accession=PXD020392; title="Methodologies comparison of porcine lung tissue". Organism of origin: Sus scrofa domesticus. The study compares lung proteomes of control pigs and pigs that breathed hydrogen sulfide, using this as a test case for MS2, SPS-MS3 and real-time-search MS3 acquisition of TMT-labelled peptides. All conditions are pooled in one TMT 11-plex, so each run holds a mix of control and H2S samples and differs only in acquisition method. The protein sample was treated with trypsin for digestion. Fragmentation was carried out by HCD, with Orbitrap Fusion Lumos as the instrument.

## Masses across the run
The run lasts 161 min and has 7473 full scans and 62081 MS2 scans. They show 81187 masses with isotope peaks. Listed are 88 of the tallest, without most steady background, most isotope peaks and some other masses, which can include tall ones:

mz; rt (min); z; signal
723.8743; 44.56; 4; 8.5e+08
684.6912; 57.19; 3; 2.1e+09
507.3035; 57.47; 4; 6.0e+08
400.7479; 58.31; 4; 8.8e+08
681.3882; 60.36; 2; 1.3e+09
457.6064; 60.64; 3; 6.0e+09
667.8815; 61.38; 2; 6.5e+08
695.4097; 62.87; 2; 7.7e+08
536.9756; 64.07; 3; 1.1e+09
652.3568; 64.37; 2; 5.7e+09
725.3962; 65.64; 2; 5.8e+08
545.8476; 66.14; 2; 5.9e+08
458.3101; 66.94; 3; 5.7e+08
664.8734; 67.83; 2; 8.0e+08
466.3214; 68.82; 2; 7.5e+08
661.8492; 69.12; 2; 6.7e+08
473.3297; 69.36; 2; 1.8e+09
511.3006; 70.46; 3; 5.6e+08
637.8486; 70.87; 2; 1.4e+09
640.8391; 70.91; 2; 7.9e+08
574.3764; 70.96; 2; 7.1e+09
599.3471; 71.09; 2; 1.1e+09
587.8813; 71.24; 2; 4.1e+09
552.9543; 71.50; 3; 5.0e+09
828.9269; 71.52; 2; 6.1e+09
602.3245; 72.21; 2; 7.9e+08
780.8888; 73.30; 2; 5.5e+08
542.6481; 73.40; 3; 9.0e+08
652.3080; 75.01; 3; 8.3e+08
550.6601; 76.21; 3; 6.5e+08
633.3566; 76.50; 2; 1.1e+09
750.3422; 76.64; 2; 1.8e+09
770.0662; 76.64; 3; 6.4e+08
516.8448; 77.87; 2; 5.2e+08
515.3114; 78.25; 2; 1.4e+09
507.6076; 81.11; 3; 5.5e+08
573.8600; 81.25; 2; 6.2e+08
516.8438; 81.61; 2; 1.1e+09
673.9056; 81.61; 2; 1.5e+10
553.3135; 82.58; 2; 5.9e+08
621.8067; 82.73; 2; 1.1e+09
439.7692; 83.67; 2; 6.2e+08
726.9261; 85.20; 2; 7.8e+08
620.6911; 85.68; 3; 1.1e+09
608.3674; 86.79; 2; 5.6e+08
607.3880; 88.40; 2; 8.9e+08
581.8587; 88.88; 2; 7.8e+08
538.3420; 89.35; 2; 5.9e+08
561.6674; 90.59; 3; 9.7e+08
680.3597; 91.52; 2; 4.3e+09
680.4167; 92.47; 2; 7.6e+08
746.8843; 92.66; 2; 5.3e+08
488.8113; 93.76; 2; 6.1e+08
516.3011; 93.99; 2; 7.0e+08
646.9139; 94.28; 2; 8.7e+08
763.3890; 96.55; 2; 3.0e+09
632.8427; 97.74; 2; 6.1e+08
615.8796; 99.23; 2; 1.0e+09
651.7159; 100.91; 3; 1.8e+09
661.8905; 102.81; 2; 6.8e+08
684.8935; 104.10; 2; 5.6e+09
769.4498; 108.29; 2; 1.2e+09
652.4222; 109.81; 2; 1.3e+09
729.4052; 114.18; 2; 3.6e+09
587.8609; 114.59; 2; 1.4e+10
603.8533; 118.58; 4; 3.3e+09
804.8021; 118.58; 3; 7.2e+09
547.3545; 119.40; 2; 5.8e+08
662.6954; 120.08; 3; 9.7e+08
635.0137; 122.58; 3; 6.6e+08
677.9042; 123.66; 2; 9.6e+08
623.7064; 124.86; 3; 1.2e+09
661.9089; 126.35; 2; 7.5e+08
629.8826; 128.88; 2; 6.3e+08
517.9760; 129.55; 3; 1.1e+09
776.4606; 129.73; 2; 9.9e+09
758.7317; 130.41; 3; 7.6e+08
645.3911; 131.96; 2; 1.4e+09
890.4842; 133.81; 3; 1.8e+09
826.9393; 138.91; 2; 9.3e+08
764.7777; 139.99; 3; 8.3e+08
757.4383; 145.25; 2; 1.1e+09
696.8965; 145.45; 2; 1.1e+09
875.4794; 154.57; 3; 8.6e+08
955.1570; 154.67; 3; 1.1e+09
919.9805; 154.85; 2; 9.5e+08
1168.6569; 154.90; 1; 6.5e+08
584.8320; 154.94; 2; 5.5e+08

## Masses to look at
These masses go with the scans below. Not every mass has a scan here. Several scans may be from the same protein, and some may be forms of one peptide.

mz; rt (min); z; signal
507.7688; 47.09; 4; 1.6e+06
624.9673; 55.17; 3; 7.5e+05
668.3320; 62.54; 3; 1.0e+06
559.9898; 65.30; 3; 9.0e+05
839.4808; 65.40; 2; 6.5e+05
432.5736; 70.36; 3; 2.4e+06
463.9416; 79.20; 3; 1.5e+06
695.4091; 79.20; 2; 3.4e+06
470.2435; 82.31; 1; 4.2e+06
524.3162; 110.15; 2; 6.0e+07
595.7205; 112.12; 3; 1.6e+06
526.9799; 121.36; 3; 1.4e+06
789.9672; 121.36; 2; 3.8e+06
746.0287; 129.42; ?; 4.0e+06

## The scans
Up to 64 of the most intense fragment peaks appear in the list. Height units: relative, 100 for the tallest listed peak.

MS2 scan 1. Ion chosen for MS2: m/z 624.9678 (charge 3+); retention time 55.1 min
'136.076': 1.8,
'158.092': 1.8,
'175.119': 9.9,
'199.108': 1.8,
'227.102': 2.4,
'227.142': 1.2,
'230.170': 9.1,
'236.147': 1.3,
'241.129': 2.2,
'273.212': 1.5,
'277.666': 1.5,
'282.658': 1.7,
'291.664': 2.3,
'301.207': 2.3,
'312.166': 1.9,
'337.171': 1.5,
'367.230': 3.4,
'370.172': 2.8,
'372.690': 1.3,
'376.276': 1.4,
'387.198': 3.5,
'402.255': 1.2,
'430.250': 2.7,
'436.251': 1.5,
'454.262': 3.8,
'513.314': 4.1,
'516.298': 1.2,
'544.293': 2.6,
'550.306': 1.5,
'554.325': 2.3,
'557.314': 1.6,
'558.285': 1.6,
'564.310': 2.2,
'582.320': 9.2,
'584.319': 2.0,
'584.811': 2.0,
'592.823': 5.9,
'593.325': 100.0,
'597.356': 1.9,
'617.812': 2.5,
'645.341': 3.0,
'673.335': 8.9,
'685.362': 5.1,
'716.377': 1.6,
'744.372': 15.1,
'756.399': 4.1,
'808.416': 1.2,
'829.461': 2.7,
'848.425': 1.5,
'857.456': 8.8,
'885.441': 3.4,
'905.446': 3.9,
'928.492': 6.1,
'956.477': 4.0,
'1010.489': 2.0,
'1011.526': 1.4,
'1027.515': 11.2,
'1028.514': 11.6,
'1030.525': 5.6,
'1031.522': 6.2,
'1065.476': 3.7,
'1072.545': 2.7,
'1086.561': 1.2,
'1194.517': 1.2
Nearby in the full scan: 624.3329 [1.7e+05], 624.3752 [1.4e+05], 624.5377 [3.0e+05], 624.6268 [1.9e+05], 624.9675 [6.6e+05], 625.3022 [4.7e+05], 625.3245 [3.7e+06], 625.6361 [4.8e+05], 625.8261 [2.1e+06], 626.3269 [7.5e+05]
Sequence: (tmt)-HSQPEC(cam)GYGLQPDR
Estimated confidence: 99%
Ion assignments: Imm-Y = 136.076; y1-NH3 = 158.092; y1 = 175.119; cleaved tag = 230.170; b3-H2O^2+ = 282.658; b3^2+ = 291.664; b1 = 367.230; y3-NH3 = 370.172; y3 = 387.198; b2-H2O = 436.251; b2 = 454.262; a3 = 554.325; b3-H2O = 564.310; b3 = 582.320; y6 = 685.362; b5 = 808.416; y7 = 848.425; y8 = 905.446; y9 = 1065.476; y10 = 1194.517
Likely also present: (tmt)-AENEALAM(ox)R, charge 2, m/z 625.32; its peaks: b2 = 430.250; b3 = 544.293; b4 = 673.335; b5 = 744.372; b6 = 857.456; b7 = 928.492

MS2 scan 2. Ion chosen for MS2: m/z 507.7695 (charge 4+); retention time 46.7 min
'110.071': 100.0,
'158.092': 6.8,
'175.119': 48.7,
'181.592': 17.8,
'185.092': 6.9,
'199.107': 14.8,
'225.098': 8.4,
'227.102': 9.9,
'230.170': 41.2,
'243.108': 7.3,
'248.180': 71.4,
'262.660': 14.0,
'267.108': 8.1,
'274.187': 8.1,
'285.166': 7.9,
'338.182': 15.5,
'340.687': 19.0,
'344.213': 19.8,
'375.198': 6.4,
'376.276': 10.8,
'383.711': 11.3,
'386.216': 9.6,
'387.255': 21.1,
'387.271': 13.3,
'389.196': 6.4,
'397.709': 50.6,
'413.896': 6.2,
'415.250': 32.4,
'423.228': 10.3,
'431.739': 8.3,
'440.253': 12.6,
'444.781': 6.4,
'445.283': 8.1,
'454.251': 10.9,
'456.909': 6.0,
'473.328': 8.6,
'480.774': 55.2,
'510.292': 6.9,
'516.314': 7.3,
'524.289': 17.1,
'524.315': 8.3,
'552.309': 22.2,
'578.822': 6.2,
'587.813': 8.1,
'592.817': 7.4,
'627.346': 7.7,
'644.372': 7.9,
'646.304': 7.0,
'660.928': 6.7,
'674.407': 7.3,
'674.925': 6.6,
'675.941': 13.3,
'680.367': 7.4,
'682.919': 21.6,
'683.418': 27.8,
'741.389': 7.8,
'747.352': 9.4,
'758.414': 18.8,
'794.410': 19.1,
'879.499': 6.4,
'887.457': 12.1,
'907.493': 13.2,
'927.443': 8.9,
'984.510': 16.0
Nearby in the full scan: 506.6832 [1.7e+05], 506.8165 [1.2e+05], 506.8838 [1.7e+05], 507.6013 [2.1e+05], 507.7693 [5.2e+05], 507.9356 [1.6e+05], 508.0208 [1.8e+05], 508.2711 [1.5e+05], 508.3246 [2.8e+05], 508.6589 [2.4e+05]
Sequence: (tmt)-NAHQNIHPENQELVR
Estimated confidence: 99%
Ion assignments: Imm-H = 110.071; y1-NH3 = 158.092; y1 = 175.119; PE-CO internal = 199.107; PE internal = 227.102; cleaved tag = 230.170; QN internal = 243.108; y2 = 274.187; b4^2+ = 340.687; b1 = 344.213; a2 = 387.255; y3 = 387.271; b5-NH3^2+ = 389.196; b5^2+ = 397.709; b2 = 415.250; b6^2+ = 454.251; y4 = 516.314; a3 = 524.315; b3 = 552.309; y5-NH3 = 627.346; y5 = 644.372; b4 = 680.367; y6-NH3 = 741.389; y6 = 758.414; b5 = 794.410; a6 = 879.499; y7 = 887.457; b6 = 907.493; y8 = 984.510

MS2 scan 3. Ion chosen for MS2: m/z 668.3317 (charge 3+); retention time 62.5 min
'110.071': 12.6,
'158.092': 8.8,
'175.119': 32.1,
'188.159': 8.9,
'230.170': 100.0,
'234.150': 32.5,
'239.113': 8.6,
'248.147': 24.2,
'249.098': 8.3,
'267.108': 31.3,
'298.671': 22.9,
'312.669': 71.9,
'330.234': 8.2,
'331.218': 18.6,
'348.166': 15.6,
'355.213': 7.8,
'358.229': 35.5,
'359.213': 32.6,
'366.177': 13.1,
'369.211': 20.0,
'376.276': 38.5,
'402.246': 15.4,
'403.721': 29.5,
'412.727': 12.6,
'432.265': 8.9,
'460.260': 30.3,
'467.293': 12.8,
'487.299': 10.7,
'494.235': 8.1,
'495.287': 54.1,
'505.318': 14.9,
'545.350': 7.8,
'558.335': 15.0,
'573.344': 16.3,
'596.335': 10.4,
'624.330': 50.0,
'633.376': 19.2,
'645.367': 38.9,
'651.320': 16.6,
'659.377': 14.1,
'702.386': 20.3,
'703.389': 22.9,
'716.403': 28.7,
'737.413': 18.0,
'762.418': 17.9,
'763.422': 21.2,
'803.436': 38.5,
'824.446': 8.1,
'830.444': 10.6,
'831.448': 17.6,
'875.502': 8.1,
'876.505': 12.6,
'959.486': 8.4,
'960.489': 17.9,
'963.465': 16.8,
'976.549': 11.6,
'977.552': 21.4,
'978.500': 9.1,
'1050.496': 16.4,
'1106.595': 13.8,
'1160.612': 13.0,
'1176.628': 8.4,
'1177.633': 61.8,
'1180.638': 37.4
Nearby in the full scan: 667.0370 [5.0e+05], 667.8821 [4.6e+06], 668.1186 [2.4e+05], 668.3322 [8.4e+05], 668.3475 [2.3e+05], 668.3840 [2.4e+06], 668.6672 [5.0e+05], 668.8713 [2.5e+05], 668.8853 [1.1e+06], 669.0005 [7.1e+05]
Sequence: (tmt)-QHELSESC(cam)SASALQAR
Estimated confidence: 99%
Ion assignments: Imm-H = 110.071; y1-NH3 = 158.092; y1 = 175.119; cleaved tag = 230.170; HE-CO internal = 239.113; b2^2+ = 248.147; HE-H2O internal = 249.098; HE internal = 267.108; b3^2+ = 312.669; a1 = 330.234; b1 = 358.229; b4^2+ = 369.211; b5-H2O^2+ = 403.721; b5^2+ = 412.727; a2 = 467.293; y4 = 487.299; b2 = 495.287; y5 = 558.335; a3 = 596.335; b3 = 624.330; y6 = 645.367; y7 = 716.403; b4 = 737.413; y8 = 803.436; b5 = 824.446; y9 = 963.465; y10 = 1050.496
Likely also present: (tmt)-ETIEQEK(tmt), charge 2, m/z 667.88; its peaks: y1 = 376.276; b2 = 460.260; y2 = 505.318; b3 = 573.344; y3 = 633.376; b4 = 702.386; y4 = 762.418; b5 = 830.444; y5 = 875.502; b6 = 959.486; y6 = 976.549

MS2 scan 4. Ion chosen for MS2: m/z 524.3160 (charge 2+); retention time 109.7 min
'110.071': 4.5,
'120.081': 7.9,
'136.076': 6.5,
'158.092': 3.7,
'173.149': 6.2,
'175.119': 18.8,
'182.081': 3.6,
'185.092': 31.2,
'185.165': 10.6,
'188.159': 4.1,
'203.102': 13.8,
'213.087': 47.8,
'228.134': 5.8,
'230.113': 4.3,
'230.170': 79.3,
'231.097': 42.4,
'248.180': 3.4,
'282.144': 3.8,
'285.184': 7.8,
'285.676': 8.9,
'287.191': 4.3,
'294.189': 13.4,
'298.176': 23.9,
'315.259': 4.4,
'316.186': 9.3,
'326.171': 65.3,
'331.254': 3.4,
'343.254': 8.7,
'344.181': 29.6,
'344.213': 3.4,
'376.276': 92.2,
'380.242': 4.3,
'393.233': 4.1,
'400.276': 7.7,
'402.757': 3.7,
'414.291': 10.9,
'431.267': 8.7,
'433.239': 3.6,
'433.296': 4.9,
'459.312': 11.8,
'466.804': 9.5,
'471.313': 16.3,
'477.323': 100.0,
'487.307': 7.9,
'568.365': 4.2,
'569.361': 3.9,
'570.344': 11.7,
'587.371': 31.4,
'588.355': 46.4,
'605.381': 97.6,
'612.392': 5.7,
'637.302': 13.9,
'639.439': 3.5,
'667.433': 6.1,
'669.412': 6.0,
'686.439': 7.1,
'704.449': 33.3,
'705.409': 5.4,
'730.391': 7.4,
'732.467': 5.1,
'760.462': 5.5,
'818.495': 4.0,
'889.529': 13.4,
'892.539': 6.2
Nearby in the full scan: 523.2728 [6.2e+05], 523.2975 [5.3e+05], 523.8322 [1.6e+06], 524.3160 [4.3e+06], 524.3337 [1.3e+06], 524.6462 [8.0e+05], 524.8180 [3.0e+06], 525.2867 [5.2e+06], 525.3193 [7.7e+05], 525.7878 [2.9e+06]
Sequence: (ac)-TSLINTK(tmt)
Estimated confidence: 45%
Ion assignments: a2 = 203.102; b2-H2O = 213.087; IN internal = 228.134; cleaved tag = 230.170; b2 = 231.097; a3 = 316.186; b3-H2O = 326.171; b3 = 344.181; y4-NH3^2+ = 344.213; y1 = 376.276; y2-H2O = 459.312; y2 = 477.323; y4-H2O = 686.439; y4 = 704.449

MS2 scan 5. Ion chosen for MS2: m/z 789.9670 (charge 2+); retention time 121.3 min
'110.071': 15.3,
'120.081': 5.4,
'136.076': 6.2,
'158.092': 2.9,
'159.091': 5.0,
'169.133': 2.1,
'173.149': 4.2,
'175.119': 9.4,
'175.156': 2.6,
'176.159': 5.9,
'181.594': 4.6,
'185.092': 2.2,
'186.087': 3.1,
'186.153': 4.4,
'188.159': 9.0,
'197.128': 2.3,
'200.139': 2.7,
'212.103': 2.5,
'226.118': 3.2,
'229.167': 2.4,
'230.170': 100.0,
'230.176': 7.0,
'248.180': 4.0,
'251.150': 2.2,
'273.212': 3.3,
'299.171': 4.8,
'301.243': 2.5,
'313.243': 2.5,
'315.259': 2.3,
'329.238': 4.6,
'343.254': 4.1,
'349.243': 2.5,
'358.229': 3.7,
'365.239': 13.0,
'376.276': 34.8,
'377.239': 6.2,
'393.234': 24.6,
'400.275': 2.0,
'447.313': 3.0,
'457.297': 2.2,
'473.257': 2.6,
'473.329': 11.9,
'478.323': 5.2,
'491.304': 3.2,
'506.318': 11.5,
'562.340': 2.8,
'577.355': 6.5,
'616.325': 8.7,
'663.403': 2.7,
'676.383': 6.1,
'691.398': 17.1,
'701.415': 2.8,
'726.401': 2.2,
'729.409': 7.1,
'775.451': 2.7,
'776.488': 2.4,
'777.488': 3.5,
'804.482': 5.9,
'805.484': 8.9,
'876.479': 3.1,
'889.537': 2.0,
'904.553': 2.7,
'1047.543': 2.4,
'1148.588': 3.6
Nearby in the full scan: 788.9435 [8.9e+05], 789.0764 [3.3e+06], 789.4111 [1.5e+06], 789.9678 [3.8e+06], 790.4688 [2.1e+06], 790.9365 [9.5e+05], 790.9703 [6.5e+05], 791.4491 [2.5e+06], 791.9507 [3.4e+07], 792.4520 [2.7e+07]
Sequence: (tmt)-YIANLVNADK(tmt)
Estimated confidence: 99%
Ion assignments: Imm-Y = 136.076; cleaved tag = 230.170; IAN internal = 299.171; a1 = 365.239; y1 = 376.276; b1 = 393.234; a2 = 478.323; y2 = 491.304; b2 = 506.318; y3 = 562.340; b3 = 577.355; a4 = 663.403; y4 = 676.383; b4 = 691.398; y5 = 775.451; a5 = 776.488; b5 = 804.482

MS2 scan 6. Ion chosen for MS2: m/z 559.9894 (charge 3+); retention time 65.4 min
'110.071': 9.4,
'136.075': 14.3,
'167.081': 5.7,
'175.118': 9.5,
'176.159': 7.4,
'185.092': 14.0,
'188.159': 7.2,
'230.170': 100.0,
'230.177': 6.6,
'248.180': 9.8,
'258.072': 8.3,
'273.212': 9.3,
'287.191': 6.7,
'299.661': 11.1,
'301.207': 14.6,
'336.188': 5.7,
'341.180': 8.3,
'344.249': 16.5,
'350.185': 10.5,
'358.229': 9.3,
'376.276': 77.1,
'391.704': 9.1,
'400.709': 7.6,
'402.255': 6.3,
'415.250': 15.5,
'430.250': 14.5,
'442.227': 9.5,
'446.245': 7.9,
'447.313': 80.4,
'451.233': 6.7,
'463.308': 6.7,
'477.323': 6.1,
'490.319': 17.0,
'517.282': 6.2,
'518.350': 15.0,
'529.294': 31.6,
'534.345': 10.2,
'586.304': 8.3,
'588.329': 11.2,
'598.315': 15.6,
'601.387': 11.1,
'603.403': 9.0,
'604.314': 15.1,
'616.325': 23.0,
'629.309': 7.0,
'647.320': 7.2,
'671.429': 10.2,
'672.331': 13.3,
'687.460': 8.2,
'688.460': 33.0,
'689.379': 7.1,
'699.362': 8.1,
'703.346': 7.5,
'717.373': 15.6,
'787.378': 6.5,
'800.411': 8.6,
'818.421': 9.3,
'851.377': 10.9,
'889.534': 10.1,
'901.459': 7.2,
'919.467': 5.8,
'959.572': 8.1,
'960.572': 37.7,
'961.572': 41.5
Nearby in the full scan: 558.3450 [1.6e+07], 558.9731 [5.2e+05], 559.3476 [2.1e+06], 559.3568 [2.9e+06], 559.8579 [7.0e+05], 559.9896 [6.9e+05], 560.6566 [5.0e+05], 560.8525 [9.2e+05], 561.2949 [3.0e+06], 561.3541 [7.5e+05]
Sequence: (tmt)-GAGNSTTTAQLAK(tmt)
Estimated confidence: 99%
Ion assignments: cleaved tag = 230.170; b1 = 287.191; b2 = 358.229; y1 = 376.276; b3 = 415.250; y2 = 447.313; b4 = 529.294; a5 = 588.329; b5-H2O = 598.315; b5 = 616.325; y4-NH3 = 671.429; y4 = 688.460; a6 = 689.379; b6-H2O = 699.362; b6 = 717.373; b7-H2O = 800.411; b7 = 818.421; b8-H2O = 901.459; b8 = 919.467

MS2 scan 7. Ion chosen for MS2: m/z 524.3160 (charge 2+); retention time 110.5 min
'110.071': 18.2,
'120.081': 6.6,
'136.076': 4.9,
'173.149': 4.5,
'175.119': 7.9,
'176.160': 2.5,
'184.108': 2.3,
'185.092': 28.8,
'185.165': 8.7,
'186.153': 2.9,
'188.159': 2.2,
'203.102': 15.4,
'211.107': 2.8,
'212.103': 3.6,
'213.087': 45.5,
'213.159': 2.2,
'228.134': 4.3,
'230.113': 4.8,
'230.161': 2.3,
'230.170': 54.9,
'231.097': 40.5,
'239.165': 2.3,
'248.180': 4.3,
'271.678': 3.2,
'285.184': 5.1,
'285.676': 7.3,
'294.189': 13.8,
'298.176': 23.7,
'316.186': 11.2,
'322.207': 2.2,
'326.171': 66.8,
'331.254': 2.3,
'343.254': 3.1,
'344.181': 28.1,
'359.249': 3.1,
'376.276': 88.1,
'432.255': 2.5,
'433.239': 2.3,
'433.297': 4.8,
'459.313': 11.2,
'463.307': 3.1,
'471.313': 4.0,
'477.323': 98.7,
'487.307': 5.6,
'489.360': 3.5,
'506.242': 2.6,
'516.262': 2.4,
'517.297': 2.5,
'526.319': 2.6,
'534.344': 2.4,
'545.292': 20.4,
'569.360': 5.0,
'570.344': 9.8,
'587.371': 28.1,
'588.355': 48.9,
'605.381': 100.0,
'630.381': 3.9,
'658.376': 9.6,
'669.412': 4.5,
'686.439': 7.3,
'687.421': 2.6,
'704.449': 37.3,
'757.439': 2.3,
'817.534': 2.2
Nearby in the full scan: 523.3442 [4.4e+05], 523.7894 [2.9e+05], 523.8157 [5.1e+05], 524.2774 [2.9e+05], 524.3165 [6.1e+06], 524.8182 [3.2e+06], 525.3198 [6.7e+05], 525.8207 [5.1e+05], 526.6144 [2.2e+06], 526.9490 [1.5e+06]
Sequence: (ac)-TSLINTK(tmt)
Estimated confidence: 45%
Ion assignments: a2 = 203.102; b2-H2O = 213.087; IN internal = 228.134; cleaved tag = 230.170; b2 = 231.097; a3 = 316.186; b3-H2O = 326.171; b3 = 344.181; y1-NH3 = 359.249; y1 = 376.276; y2-H2O = 459.313; y2 = 477.323; y4-H2O = 686.439; y4-NH3 = 687.421; y4 = 704.449; y5 = 817.534

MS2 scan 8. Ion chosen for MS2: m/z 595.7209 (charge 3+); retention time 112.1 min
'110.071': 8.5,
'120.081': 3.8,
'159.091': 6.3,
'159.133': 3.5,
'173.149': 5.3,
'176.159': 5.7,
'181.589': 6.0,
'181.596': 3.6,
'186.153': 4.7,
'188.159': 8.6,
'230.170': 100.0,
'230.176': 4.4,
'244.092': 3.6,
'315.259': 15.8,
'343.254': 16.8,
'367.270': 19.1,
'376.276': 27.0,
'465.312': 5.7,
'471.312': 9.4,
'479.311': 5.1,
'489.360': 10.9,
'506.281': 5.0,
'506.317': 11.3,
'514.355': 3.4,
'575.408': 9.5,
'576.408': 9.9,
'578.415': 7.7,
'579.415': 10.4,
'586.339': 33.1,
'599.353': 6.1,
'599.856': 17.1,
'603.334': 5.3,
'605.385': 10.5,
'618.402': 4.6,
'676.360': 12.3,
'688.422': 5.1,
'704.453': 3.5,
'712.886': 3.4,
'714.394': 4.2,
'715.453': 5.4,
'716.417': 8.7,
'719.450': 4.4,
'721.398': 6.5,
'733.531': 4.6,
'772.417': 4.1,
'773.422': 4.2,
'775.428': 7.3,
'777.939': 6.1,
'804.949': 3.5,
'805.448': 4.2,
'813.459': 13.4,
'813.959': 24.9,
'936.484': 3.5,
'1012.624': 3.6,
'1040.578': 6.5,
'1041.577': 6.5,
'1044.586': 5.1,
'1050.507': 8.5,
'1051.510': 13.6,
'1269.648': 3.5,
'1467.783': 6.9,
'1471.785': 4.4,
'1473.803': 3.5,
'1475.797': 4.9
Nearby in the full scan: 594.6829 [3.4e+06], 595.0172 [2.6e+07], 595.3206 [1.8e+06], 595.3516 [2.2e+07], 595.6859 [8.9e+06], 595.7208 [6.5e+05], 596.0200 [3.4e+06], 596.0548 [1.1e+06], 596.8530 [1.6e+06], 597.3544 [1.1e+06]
Sequence: (tmt)-LK(tmt)QELPELK(tmt)
Estimated confidence: 90%
Ion assignments: cleaved tag = 230.170; a1 = 315.259; b1 = 343.254; y1 = 376.276; b4^2+ = 479.311; y2 = 489.360; y3 = 618.402; y4 = 715.453

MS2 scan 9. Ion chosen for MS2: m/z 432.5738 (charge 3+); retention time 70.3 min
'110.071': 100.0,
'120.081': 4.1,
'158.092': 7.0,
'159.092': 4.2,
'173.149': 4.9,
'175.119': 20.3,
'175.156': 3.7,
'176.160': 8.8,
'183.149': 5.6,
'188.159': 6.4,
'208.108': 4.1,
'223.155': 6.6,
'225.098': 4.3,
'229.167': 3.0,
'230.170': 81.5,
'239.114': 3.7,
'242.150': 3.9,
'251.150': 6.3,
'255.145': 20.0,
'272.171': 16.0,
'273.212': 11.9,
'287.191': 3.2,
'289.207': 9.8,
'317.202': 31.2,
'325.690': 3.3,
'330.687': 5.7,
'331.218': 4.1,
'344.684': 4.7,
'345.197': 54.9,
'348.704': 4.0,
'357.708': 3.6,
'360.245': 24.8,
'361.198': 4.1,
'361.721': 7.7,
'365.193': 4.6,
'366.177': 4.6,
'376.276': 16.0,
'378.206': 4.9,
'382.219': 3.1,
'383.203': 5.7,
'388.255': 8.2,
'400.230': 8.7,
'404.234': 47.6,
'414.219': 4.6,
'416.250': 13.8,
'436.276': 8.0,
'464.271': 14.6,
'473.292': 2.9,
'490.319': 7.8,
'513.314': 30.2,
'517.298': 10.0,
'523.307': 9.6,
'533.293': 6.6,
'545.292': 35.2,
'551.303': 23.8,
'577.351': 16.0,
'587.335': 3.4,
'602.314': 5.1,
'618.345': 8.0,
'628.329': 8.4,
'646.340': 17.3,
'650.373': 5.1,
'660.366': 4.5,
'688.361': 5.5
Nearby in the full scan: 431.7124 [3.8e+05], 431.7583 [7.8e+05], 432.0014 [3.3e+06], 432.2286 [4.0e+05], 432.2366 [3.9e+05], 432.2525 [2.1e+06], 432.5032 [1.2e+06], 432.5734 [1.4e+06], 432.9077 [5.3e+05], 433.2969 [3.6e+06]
Sequence: (tmt)-WETHLQPR
Estimated confidence: 99%
Ion assignments: Imm-H = 110.071; y1-NH3 = 158.092; Imm-W = 159.092; y1 = 175.119; cleaved tag = 230.170; y2-NH3 = 255.145; y2 = 272.171; y5^2+ = 325.690; y3-H2O = 382.219; y3-NH3 = 383.203; a1 = 388.255; y3 = 400.230; b1 = 416.250; y4 = 513.314; a2 = 517.298; b2 = 545.292; a3 = 618.345; b3-H2O = 628.329; b3 = 646.340; y5 = 650.373

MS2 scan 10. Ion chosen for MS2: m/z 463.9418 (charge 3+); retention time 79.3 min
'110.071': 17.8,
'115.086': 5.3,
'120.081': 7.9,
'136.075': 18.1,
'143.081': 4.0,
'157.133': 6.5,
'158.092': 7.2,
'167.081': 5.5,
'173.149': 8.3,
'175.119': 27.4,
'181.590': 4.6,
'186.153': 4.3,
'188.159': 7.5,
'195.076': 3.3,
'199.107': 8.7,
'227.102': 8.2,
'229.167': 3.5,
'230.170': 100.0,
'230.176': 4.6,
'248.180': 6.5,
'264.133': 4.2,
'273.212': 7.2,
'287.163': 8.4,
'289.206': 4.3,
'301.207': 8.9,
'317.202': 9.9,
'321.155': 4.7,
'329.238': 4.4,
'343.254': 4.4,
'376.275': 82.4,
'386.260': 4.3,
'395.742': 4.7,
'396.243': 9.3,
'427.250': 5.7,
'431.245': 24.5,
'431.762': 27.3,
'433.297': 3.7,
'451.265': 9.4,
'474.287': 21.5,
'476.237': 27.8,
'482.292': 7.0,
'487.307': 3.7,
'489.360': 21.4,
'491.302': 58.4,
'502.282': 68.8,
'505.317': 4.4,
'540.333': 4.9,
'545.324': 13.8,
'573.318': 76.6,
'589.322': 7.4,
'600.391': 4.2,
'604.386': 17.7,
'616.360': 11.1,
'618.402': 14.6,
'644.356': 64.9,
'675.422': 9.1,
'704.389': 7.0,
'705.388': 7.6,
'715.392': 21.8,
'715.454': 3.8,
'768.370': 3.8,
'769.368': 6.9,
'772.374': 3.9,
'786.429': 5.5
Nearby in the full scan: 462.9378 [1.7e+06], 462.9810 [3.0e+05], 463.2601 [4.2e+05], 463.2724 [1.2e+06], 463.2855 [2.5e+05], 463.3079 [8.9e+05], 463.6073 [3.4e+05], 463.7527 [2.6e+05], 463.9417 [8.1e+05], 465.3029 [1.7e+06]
Sequence: (tmt)-SNAAAAALDK(tmt)
Estimated confidence: 99%
Ion assignments: AA-CO internal = 115.086; AA internal = 143.081; cleaved tag = 230.170; a1 = 289.206; b1 = 317.202; y1 = 376.275; b2 = 431.245; a3 = 474.287; y2 = 491.302; b3 = 502.282; a4 = 545.324; b4 = 573.318; y3 = 604.386; a5 = 616.360; b5 = 644.356; y4 = 675.422; b6 = 715.392; b7 = 786.429

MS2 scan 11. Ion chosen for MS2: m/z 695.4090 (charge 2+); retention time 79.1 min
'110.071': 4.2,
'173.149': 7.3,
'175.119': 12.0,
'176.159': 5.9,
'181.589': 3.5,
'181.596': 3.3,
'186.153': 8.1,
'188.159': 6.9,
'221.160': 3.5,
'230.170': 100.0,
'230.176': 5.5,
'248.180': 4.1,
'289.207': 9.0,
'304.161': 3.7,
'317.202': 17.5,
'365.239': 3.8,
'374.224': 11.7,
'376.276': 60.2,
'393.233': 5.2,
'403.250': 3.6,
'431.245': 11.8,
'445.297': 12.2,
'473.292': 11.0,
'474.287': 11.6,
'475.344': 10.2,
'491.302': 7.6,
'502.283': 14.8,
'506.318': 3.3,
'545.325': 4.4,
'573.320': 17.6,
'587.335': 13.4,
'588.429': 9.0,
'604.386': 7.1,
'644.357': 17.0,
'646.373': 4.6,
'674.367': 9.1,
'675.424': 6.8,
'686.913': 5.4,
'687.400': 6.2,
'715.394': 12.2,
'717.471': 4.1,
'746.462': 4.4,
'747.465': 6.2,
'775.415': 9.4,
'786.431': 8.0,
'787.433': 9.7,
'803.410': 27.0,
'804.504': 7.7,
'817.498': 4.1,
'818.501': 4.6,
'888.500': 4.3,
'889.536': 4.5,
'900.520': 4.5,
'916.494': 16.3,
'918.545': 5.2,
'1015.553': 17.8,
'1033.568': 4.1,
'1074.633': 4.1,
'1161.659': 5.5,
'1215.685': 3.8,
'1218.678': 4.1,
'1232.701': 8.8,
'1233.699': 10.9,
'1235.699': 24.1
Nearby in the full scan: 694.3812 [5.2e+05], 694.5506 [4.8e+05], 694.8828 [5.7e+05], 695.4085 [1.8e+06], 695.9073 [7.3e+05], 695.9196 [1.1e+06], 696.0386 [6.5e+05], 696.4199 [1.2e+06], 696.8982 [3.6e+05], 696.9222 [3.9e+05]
The same neutral mass as scan 10, in a different charge state and at about the same time. Recurring here: that scan's b4, b5, b6, b7, y1, y2, y3 and y4.
Sequence: (tmt)-SNAAAAALDK(tmt)
Estimated confidence: 99%
Ion assignments: cleaved tag = 230.170; a1 = 289.207; b1 = 317.202; y1 = 376.276; a2 = 403.250; b2 = 431.245; y2-H2O = 473.292; a3 = 474.287; y2 = 491.302; b3 = 502.283; a4 = 545.325; b4 = 573.320; y3 = 604.386; b5 = 644.357; y4 = 675.424; a6 = 687.400; b6 = 715.394; y5 = 746.462; b7 = 786.431; y6 = 817.498
Likely also present: (tmt)-SGVNSELVK(tmt), charge 2, m/z 695.92; its peaks: b2 = 374.224; y2 = 475.344; b4 = 587.335; y3 = 588.429; b5 = 674.367; y4 = 717.471; b6 = 803.410; y5 = 804.504; b7 = 916.494; y6 = 918.545; y8 = 1074.633

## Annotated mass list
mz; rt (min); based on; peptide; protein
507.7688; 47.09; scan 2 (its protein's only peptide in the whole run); (tmt)-NAHQNIHPENQELVR; RNF170 (rests on one peptide)
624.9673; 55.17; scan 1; (tmt)-HSQPEC(cam)GYGLQPDR; GPCPD1
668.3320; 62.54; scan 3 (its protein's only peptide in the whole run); (tmt)-QHELSESC(cam)SASALQAR; VPS37A (rests on one peptide)
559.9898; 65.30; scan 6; (tmt)-GAGNSTTTAQLAK(tmt); GPCPD1
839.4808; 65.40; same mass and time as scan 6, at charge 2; (tmt)-GAGNSTTTAQLAK(tmt); GPCPD1
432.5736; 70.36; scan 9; (tmt)-WETHLQPR; GPCPD1
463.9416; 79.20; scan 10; (tmt)-SNAAAAALDK(tmt); MYH7
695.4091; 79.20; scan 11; (tmt)-SNAAAAALDK(tmt); MYH7
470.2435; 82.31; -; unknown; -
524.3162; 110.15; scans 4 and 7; (ac)-TSLINTK(tmt) (only a guess); a variant or close relative of MYH7, if the peptide is right
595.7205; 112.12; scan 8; (tmt)-LK(tmt)QELPELK(tmt); GPCPD1
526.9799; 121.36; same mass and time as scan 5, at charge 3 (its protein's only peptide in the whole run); (tmt)-YIANLVNADK(tmt); VPS33B (rests on one peptide)
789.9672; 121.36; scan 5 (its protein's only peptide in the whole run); (tmt)-YIANLVNADK(tmt); VPS33B (rests on one peptide)
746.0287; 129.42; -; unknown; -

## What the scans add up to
- Scans 1, 6, 8 and 9: 4 peptides of Glycerophosphocholine phosphodiesterase GPCPD1 (GPCPD1, A0A287B7N9). These scans cover residues 104-111, 214-227, 339-351 and 644-652 of its 686 residues.